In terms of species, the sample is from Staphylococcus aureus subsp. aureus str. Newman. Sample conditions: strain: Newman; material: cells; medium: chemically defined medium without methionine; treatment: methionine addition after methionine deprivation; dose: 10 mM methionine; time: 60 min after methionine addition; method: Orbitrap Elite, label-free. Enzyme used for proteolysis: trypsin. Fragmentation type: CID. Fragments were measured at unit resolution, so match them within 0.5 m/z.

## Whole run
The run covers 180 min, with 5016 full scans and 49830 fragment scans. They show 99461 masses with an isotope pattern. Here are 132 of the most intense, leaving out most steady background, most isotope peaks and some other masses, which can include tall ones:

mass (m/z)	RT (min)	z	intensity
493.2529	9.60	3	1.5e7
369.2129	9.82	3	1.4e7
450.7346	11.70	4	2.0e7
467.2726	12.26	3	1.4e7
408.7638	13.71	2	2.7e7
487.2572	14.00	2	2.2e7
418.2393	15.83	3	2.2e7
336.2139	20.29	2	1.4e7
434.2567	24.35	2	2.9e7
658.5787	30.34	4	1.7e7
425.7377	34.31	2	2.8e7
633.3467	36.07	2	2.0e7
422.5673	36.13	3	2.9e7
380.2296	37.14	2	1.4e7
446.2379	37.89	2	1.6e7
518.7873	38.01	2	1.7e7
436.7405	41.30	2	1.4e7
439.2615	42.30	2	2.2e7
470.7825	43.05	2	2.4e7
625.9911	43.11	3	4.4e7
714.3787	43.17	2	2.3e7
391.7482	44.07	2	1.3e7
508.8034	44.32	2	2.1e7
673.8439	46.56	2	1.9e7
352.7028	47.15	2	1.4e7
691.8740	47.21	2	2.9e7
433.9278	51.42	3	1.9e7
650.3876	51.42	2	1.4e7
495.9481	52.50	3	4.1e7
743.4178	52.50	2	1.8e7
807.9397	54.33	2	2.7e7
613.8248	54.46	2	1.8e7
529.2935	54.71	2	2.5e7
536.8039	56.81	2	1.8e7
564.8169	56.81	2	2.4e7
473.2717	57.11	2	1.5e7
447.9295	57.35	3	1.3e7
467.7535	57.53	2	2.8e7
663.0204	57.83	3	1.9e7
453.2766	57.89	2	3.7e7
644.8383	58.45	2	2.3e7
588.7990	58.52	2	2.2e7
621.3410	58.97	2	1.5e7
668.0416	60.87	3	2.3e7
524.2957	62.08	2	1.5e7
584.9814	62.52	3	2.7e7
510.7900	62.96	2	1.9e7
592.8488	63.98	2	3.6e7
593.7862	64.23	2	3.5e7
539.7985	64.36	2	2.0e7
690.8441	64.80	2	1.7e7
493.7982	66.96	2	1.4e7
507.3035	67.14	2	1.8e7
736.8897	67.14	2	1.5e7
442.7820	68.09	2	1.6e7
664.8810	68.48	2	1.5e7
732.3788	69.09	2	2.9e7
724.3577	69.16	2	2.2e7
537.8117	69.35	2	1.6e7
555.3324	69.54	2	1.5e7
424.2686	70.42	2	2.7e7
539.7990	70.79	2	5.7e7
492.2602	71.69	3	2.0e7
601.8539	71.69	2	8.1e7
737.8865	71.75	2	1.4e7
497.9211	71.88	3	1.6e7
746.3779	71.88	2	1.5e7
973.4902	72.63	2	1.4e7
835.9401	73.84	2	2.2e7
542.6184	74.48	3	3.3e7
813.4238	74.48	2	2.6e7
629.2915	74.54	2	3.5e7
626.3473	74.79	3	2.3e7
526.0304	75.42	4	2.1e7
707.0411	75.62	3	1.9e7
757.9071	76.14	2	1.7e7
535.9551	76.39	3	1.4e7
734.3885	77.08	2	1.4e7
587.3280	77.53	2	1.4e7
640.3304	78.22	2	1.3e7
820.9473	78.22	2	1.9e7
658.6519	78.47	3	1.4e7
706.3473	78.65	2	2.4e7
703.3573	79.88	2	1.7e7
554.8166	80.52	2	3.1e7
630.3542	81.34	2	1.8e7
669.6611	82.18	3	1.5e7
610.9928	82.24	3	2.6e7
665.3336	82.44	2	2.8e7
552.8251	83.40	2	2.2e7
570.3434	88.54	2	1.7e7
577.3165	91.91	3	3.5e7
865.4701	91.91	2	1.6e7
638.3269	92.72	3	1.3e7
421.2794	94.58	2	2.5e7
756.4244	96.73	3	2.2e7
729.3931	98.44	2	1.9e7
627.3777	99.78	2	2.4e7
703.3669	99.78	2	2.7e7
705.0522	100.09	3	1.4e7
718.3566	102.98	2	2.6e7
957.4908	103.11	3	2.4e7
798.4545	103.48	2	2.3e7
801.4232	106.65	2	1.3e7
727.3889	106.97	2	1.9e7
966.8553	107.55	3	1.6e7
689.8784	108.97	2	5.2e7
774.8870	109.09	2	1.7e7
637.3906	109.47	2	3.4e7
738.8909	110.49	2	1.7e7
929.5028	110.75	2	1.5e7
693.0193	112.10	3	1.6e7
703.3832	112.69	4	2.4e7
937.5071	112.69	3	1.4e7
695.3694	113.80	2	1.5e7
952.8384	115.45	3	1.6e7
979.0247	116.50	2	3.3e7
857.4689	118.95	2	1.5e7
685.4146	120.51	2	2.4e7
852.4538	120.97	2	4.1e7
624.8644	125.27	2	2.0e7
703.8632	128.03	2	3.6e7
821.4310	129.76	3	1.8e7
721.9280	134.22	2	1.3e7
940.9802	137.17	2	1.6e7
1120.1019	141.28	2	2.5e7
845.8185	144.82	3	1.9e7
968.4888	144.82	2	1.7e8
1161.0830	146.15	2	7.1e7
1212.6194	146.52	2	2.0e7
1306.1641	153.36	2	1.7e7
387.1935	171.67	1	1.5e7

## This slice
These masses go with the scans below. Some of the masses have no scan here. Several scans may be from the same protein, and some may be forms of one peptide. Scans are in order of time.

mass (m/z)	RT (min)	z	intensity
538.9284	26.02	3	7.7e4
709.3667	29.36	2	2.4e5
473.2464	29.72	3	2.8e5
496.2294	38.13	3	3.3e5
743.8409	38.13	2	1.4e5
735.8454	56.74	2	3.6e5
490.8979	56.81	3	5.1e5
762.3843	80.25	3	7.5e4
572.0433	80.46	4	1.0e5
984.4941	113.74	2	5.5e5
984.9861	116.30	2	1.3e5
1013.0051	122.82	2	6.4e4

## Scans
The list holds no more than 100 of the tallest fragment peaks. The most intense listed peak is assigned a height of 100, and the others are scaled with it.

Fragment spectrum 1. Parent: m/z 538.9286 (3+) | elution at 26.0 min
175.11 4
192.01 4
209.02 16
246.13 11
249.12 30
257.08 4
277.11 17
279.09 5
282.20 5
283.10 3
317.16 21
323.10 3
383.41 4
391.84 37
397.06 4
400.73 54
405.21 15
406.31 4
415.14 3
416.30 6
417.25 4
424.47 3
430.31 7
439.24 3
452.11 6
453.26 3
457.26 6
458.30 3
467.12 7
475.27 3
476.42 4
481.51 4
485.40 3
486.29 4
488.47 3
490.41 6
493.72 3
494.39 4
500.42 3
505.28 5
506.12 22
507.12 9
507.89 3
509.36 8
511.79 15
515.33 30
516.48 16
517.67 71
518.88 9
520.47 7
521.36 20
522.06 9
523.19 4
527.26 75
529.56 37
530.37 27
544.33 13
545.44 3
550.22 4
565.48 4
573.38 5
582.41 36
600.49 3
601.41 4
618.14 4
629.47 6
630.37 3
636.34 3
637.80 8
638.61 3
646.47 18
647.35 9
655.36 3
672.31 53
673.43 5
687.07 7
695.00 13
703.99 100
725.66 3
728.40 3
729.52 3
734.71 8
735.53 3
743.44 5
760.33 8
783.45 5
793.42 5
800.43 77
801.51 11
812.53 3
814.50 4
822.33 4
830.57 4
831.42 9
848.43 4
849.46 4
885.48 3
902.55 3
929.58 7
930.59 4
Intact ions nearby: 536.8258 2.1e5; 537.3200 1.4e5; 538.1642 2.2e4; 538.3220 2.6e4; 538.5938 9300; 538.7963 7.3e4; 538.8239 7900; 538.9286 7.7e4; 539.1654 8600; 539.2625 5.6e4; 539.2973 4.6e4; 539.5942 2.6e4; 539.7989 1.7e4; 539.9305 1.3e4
Peaks accounted for: 703.99 (y11(2+)); 582.41 (y9(2+)); 515.33 (y12(3+)); 646.47 (y5); 209.02 (b2); 695.00 (y11-H2O(2+)); 647.35 (y5 isotope); 734.71 (b12(2+)); 452.11 (b4); 416.30 (y3); 793.42 (y6); 822.33 (b7); 323.10 (b3); 636.34 (b6)
Possible sequences: {"AHNEPSWM[Oxidation]TELRK": "near certain, 99%"}
Source protein: FeS assembly protein SufD (sufD, A0A0H3KFA1)

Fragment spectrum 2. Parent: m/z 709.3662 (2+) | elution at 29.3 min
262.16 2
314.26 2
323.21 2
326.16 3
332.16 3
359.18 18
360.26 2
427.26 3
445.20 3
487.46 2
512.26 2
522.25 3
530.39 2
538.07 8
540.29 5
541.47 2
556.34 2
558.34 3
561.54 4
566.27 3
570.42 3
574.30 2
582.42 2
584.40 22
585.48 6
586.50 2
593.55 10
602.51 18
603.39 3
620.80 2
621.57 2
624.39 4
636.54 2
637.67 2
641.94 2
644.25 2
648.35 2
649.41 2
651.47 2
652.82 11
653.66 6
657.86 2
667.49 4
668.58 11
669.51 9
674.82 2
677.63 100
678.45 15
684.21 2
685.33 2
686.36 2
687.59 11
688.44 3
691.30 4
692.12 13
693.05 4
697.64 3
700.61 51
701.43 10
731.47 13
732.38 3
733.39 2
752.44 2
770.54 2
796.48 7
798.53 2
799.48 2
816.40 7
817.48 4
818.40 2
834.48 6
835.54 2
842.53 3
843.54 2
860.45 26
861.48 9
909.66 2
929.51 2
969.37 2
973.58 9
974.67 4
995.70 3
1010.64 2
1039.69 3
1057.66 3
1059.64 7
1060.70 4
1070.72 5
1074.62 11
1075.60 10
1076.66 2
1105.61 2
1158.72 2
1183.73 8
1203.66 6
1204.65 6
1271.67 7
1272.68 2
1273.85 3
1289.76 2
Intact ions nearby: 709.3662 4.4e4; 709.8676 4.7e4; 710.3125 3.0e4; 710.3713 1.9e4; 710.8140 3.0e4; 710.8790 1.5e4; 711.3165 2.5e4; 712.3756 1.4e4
Peaks accounted for: 700.61 (prec-H2O(2+)); 860.45 (y7); 584.40 (y5); 359.18 (y3); 602.51 (y10(2+)); 731.47 (y6); 652.82 (y11(2+)); 1074.62 (y9); 687.59 (b6); 593.55 (y10-H2O(2+)); 861.48 (y7 isotope); 973.58 (y8); 538.07 (y9(2+)); 1271.67 (b11); 1059.64 (b9); 816.40 (b7-H2O); 585.48 (y5 isotope); 834.48 (b7); 1203.66 (y10); 540.29 (b5-H2O); 974.67 (y8 isotope); 1060.70 (b9 isotope); 817.48 (b7-H2O isotope); 427.26 (b4-H2O); 842.53 (y7-H2O); 732.38 (y6 isotope); 445.20 (b4); 558.34 (b5); 1057.66 (y9-NH3); 326.16 (b3-H2O); 688.44 (b6 isotope); 360.26 (y3 isotope); 262.16 (y2); 530.39 (a5); 1272.68 (b11 isotope); 835.54 (b7 isotope); 541.47 (b5-H2O isotope)
Possible sequences: {"LTETLEM[Oxidation]PKPDK": "near certain, 99%"}
Source protein: FeS assembly protein SufD (sufD, A0A0H3KFA1)

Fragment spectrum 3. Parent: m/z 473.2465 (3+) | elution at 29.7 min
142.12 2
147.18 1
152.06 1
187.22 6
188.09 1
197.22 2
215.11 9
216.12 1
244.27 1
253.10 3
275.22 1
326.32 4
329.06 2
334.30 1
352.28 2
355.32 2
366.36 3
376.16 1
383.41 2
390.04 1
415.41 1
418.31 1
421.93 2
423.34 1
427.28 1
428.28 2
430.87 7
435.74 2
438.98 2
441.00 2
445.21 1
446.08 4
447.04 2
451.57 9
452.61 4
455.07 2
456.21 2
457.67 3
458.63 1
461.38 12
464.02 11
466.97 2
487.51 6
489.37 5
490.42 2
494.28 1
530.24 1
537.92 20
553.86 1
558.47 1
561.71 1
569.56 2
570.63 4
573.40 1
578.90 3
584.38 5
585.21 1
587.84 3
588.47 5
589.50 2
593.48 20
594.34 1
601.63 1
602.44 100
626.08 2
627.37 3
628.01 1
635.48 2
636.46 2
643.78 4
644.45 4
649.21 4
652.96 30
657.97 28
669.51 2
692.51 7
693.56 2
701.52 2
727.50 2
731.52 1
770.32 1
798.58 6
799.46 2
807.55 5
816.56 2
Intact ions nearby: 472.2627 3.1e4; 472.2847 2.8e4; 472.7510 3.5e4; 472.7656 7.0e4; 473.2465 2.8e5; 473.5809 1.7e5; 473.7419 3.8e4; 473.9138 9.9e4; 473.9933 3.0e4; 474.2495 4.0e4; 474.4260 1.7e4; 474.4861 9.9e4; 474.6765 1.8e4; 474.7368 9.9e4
Same neutral mass as scan 2, at another charge and at about the same time. Recurring here: that scan's y5, y9(2+), y10(2+) and y11(2+).
Peaks accounted for: 602.44 (y10(2+)); 652.96 (y11(2+)); 593.48 (y10-H2O(2+)); 537.92 (y9(2+)); 215.11 (b2); 430.87 (y7(2+)); 187.22 (a2); 584.38 (y5); 578.90 (b10(2+)); 366.36 (y6(2+)); 585.21 (y5 isotope)
Possible sequences: {"LTETLEM[Oxidation]PKPDK": "near certain, 99%"}
Source protein: FeS assembly protein SufD (sufD, A0A0H3KFA1)

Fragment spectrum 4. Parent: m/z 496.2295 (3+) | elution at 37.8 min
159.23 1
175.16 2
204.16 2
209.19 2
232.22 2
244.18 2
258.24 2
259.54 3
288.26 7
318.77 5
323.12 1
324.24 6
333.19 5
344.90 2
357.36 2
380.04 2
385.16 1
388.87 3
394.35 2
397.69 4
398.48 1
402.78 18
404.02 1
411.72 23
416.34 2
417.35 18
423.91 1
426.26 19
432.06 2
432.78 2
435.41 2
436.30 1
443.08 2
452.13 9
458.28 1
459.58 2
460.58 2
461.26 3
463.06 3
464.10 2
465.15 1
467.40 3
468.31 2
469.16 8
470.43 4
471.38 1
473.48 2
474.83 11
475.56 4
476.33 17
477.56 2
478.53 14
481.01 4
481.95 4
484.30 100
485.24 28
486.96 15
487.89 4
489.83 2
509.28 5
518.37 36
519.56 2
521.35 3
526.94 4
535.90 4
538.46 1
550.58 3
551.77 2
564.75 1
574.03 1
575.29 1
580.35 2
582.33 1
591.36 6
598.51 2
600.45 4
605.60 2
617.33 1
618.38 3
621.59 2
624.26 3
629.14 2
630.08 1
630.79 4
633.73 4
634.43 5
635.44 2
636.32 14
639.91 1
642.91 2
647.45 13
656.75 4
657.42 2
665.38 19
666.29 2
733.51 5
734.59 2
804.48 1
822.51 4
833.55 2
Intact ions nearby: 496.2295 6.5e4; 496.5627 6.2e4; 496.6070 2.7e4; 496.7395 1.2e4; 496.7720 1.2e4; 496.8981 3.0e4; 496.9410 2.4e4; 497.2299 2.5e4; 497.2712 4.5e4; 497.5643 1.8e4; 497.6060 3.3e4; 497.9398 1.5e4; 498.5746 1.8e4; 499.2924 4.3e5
Relative to scan 1, the neutral mass is about 128.10 Da lighter. Shared peaks include scan 1's b4, b6 and b7. Shifted by that mass: that scan's y3 to 288.26 (y2 here), y5 to 518.37 (y4 here), y6 to 665.38 (y5 here).
Peaks accounted for: 518.37 (y4); 411.72 (b7(2+)); 426.26 (y6(2+)); 665.38 (y5); 402.78 (b7-H2O(2+)); 417.35 (y3); 476.33 (b8-H2O(2+)); 636.32 (b6); 647.45 (y5-H2O); 452.13 (b4); 288.26 (y2); 318.77 (b6(2+)); 535.90 (b9(2+)); 822.51 (b7); 519.56 (y4 isotope); 666.29 (y5 isotope)
Possible sequences: {"AHNEPSWM[Oxidation]TELR": "near certain, 99%"}
Source protein: FeS assembly protein SufD (sufD, A0A0H3KFA1)

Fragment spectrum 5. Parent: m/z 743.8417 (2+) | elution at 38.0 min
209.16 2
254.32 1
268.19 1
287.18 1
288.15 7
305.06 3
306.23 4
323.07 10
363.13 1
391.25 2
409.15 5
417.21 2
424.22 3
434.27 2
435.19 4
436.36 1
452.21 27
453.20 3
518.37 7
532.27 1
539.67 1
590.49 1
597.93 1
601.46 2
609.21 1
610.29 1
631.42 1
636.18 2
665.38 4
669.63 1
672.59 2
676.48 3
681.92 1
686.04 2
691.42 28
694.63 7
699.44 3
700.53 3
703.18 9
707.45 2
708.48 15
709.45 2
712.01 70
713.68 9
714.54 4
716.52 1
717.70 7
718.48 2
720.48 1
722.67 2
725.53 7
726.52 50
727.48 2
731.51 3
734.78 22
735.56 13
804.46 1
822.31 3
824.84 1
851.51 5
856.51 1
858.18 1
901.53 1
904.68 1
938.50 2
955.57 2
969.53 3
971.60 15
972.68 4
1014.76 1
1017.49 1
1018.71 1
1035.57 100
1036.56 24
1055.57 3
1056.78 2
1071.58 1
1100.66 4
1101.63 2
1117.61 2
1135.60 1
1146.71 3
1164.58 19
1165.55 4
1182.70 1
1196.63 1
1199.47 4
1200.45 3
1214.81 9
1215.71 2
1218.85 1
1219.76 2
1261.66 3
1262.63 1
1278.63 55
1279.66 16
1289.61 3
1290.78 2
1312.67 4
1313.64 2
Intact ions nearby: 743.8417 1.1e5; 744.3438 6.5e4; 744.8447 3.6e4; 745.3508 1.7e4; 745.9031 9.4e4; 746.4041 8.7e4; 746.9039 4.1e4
Same neutral mass as scan 4, in a different charge state and at about the same time. The peaks in common include that scan's b4, b7, y2, y3, y4 and y5.
Peaks accounted for: 1035.57 (y8); 1278.63 (y10); 452.21 (b4); 1036.56 (y8 isotope); 734.78 (prec-H2O(2+)); 1164.58 (y9); 1279.66 (y10 isotope); 708.48 (y11(2+)); 323.07 (b3); 288.15 (y2); 518.37 (y4); 851.51 (y6); 1199.47 (b10); 306.23 (b3-NH3); 665.38 (y5); 1165.55 (y9 isotope); 1312.67 (b11); 435.19 (b4-NH3); 424.22 (a4); 1200.45 (b10 isotope); 1261.66 (y10-NH3); 1146.71 (y9-H2O); 453.20 (b4 isotope); 822.31 (b7); 969.53 (b8); 209.16 (b2); 938.50 (y7); 417.21 (y3); 1313.64 (b11 isotope); 436.36 (b4-NH3 isotope); 1262.63 (y10-NH3 isotope)
Possible sequences: {"AHNEPSWM[Oxidation]TELR": "near certain, 99%"}
Source protein: FeS assembly protein SufD (sufD, A0A0H3KFA1)

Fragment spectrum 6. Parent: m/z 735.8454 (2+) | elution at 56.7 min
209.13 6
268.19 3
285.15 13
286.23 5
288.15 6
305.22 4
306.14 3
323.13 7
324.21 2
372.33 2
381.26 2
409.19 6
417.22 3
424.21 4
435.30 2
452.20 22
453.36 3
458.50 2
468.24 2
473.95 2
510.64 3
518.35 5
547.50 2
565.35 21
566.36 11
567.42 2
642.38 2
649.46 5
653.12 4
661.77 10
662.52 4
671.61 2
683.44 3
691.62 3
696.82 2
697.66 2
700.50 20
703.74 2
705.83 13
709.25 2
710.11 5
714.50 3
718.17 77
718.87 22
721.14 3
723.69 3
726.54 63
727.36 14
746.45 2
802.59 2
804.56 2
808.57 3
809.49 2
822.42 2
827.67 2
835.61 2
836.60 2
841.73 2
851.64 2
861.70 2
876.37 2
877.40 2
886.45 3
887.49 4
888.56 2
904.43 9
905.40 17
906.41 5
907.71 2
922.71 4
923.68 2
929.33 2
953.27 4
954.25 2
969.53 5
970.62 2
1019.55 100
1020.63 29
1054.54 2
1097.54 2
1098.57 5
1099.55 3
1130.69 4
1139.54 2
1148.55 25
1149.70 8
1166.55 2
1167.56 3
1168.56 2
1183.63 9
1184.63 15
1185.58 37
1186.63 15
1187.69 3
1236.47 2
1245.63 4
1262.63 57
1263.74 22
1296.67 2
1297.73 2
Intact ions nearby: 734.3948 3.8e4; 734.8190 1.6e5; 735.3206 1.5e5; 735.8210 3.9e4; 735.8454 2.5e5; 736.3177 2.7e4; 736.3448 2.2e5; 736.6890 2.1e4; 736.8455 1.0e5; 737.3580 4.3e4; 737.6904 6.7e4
Relative to scan 4, the neutral mass is about 15.99 Da lighter. Shared peaks include scan 4's b4, b7, y2, y3 and y4. Moved by the same mass: scan 4's y5 to 649.46.
Peaks accounted for: 1019.55 (y8); 726.54 (prec-H2O(2+)); 1262.63 (y10); 1020.63 (y8 isotope); 1148.55 (y9); 1263.74 (y10 isotope); 452.20 (b4); 700.50 (y11(2+)); 905.40 (y7-NH3); 904.43 (y7-H2O); 1183.63 (b10); 1149.70 (y9 isotope); 323.13 (b3); 209.13 (b2); 288.15 (y2); 649.46 (y5); 518.35 (y4); 906.41 (y7-NH3 isotope); 305.22 (b3-H2O); 1245.63 (y10-NH3); 424.21 (a4); 453.36 (b4 isotope); 417.22 (y3); 1054.54 (b9); 822.42 (b7); 435.30 (b4-NH3)
Possible sequences: {"AHNEPSWMTELR": "near certain, 99%"}
Source protein: FeS assembly protein SufD (sufD, A0A0H3KFA1)

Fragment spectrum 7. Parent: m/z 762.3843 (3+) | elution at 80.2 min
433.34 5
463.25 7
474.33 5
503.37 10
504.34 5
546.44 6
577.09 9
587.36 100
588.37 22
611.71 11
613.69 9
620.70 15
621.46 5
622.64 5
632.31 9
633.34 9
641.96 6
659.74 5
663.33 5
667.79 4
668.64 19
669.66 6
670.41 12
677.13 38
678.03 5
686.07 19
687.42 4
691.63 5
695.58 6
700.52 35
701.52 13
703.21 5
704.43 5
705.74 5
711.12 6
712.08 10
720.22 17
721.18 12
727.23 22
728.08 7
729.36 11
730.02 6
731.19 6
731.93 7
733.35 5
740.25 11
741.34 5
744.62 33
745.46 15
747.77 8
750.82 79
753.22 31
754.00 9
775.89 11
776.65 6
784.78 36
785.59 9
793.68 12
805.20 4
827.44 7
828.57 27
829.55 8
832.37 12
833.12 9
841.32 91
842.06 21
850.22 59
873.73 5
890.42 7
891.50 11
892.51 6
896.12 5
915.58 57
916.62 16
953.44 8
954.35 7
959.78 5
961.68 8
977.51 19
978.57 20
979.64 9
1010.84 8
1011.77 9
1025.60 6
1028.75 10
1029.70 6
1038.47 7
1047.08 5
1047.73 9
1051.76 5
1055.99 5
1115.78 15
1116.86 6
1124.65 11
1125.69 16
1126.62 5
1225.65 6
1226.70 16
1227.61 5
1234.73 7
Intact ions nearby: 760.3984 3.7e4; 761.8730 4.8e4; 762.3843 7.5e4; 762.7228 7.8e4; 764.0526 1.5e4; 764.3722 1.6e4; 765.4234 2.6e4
Peaks accounted for: 587.36 (y5); 850.22 (b15(2+)); 915.58 (y8); 677.13 (b12-H2O(2+)); 700.52 (y6); 744.62 (y13-H2O(2+)); 753.22 (y13(2+)); 828.57 (y7); 588.37 (y5 isotope); 686.07 (b12(2+)); 1226.70 (y11-NH3); 916.62 (y8 isotope); 1115.78 (y10); 701.52 (y6 isotope); 793.68 (b14(2+)); 729.36 (b13(2+)); 1028.75 (y9); 577.09 (b10-H2O(2+)); 829.55 (y7 isotope); 463.25 (b4-NH3); 1025.60 (b9-NH3); 1116.86 (y10 isotope); 1029.70 (y9 isotope); 1227.61 (y11-NH3 isotope)
Possible sequences: {"QHDVKGDVYQSLSQLPESVR": "very likely, 90%"}
Source protein: FeS assembly protein SufD (sufD, A0A0H3KFA1)

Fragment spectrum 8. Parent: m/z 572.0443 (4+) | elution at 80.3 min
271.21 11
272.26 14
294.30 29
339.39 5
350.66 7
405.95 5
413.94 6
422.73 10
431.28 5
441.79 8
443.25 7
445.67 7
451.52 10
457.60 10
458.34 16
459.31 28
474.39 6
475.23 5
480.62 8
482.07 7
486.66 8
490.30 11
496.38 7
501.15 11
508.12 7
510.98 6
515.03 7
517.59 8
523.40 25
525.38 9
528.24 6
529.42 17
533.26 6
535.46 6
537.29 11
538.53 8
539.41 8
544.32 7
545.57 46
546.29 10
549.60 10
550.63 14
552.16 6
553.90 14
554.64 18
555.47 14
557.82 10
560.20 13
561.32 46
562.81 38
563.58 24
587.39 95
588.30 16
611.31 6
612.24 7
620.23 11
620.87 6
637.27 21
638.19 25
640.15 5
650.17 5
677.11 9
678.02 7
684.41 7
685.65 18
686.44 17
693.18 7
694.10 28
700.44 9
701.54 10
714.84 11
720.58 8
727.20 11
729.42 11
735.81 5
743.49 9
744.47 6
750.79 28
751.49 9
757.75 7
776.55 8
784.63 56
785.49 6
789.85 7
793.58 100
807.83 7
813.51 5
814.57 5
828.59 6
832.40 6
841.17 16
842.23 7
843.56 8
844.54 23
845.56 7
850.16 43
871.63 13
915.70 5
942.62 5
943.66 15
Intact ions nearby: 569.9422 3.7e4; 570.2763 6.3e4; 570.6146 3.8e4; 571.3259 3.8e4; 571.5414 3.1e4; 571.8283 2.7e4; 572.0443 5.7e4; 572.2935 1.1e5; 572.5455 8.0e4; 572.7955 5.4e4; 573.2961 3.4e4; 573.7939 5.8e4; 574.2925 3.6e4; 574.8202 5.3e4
The same neutral mass as scan 7, at another charge and at about the same time. Shared peaks include scan 7's b13(2+), b14(2+), b15(2+), y5, y6 and y7.
Peaks accounted for: 793.58 (b14(2+)); 587.39 (y5); 784.63 (b14-H2O(2+)); 850.16 (b15(2+)); 588.30 (y5 isotope); 490.30 (y4); 729.42 (b13(2+)); 700.44 (y6); 828.59 (y7)
Possible sequences: {"QHDVKGDVYQSLSQLPESVR": "very likely, 90%"}
Source protein: FeS assembly protein SufD (sufD, A0A0H3KFA1)

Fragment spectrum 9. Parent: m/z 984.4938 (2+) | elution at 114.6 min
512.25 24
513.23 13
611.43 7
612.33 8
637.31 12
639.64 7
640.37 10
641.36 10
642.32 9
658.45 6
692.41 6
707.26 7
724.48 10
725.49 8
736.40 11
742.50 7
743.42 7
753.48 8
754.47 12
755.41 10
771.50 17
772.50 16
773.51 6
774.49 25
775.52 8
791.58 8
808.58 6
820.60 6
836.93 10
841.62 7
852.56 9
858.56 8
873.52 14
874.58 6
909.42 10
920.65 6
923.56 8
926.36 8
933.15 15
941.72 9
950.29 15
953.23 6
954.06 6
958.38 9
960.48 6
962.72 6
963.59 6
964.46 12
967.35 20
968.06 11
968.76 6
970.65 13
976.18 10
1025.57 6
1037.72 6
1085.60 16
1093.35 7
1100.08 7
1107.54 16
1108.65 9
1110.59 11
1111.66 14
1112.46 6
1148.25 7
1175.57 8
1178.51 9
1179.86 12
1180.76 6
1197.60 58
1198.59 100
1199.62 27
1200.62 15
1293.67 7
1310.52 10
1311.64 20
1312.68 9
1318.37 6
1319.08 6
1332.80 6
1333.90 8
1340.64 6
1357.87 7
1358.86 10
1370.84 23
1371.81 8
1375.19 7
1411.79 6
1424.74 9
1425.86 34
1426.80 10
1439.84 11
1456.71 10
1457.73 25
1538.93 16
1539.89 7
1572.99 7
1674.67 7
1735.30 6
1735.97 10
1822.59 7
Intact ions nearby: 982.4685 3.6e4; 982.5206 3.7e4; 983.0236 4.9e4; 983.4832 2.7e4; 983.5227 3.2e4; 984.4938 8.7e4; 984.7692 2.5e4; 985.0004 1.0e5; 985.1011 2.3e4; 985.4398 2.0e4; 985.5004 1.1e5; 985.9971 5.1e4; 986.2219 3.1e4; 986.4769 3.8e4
Peaks accounted for: 1197.60 (y10); 512.25 (y4); 771.50 (b7); 970.65 (b9-NH3); 754.47 (b7-NH3); 964.46 (y8-NH3); 1439.84 (b13-NH3); 1110.59 (y9); 640.37 (b6-H2O); 1456.71 (b13); 1310.52 (y11); 724.48 (y6); 852.56 (y7); 1424.74 (y12); 858.56 (b8); 753.48 (b7-H2O); 611.43 (y5); 1293.67 (y11-NH3); 743.42 (a7); 1357.87 (b12); 658.45 (b6); 963.59 (y8-H2O); 1340.64 (b12-NH3)
Possible sequences: {"TTDILNISEEQLVDYSK": "near certain, 99%"}
Source protein: FeS assembly protein SufD (sufD, A0A0H3KFA1)

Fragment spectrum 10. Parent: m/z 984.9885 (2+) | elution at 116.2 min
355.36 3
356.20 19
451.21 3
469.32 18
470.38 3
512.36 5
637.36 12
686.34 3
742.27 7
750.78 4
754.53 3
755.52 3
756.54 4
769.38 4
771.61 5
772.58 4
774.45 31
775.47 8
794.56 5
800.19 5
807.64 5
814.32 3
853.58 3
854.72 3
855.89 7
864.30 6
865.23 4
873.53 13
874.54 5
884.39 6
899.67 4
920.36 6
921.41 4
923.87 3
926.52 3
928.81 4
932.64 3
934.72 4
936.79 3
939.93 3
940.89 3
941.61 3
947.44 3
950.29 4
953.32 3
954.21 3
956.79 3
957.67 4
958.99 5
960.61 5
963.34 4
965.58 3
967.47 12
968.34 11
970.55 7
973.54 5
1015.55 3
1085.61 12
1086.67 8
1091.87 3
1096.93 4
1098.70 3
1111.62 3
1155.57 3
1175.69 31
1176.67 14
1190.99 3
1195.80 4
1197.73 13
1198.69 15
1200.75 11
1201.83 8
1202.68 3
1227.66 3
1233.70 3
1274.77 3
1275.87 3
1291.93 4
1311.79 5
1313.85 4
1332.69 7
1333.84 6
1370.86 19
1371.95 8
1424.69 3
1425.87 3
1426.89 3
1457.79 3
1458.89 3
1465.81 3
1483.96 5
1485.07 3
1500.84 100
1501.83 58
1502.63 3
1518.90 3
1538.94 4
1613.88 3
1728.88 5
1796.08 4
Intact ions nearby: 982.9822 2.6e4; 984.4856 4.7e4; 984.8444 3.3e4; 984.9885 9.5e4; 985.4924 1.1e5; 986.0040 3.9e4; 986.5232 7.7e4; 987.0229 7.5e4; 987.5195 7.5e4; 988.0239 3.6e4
Peaks accounted for: 1198.69 (y10); 970.55 (b9-NH3); 771.61 (b7); 512.36 (y4); 754.53 (b7-NH3); 853.58 (y7); 1457.79 (b13); 1458.89 (b13 isotope); 1227.66 (b11-H2O); 1111.62 (y9)
Possible sequences: {"TTDILNISEEQ[Deamidated]LVDYSK": "likely, 70%"}
Source protein: FeS assembly protein SufD (sufD, A0A0H3KFA1), if the peptide is right

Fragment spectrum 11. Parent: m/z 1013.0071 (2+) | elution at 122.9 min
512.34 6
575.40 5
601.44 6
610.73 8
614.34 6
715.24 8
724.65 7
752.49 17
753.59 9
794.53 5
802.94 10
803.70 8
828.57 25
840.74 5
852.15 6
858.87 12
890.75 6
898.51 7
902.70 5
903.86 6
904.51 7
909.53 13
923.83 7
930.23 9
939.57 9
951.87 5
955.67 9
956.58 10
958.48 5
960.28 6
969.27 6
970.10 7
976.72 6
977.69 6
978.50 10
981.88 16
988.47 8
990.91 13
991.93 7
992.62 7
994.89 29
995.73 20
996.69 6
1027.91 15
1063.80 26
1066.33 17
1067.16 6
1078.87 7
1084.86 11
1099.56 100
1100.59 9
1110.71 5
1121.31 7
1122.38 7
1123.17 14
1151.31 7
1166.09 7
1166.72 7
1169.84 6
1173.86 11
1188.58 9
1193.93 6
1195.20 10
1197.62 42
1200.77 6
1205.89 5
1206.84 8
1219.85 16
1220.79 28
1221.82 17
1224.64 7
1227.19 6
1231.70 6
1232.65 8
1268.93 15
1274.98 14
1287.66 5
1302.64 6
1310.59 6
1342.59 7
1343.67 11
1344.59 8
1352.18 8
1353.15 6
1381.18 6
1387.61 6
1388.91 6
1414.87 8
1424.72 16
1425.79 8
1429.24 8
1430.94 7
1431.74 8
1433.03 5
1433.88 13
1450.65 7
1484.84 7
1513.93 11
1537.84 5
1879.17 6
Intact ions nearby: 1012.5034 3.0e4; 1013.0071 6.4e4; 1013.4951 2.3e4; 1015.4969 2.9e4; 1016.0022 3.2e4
Peaks accounted for: 1197.62 (y10); 828.57 (b7); 1424.72 (y12); 1173.86 (b10); 1513.93 (b13); 1425.79 (y12 isotope); 1414.87 (b12); 724.65 (y6); 898.51 (b8-NH3); 512.34 (y4); 601.44 (b5); 1879.17 (b16); 1110.71 (y9); 1537.84 (y13)
Possible sequences: {"[Carbamidomethyl]-TTDILNISEEQLVDYSK": "long shot, 35%"}
Source protein: FeS assembly protein SufD (sufD, A0A0H3KFA1), if the peptide is right

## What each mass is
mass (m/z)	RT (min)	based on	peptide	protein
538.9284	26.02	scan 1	AHNEPSWM[Oxidation]TELRK	sufD
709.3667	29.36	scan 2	LTETLEM[Oxidation]PKPDK	sufD
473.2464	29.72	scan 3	LTETLEM[Oxidation]PKPDK	sufD
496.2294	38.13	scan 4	AHNEPSWM[Oxidation]TELR	sufD
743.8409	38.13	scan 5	AHNEPSWM[Oxidation]TELR	sufD
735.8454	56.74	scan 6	AHNEPSWMTELR	sufD
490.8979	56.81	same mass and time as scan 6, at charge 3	AHNEPSWMTELR	sufD
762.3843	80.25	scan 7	QHDVKGDVYQSLSQLPESVR	sufD
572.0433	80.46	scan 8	QHDVKGDVYQSLSQLPESVR	sufD
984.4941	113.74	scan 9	TTDILNISEEQLVDYSK	sufD
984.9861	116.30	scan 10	TTDILNISEEQ[Deamidated]LVDYSK (uncertain)	sufD, if the peptide is right
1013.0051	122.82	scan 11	[Carbamidomethyl]-TTDILNISEEQLVDYSK (only a guess)	sufD, if the peptide is right

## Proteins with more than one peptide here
- Scans 1, 2, 3, 4, 5, 6, 7, 8 and 9: 5 peptides of FeS assembly protein SufD (sufD, A0A0H3KFA1). These scans cover residues 2-31, 36-47 and 60-79 of its 435 residues. Scans 10 and 11 may belong here too.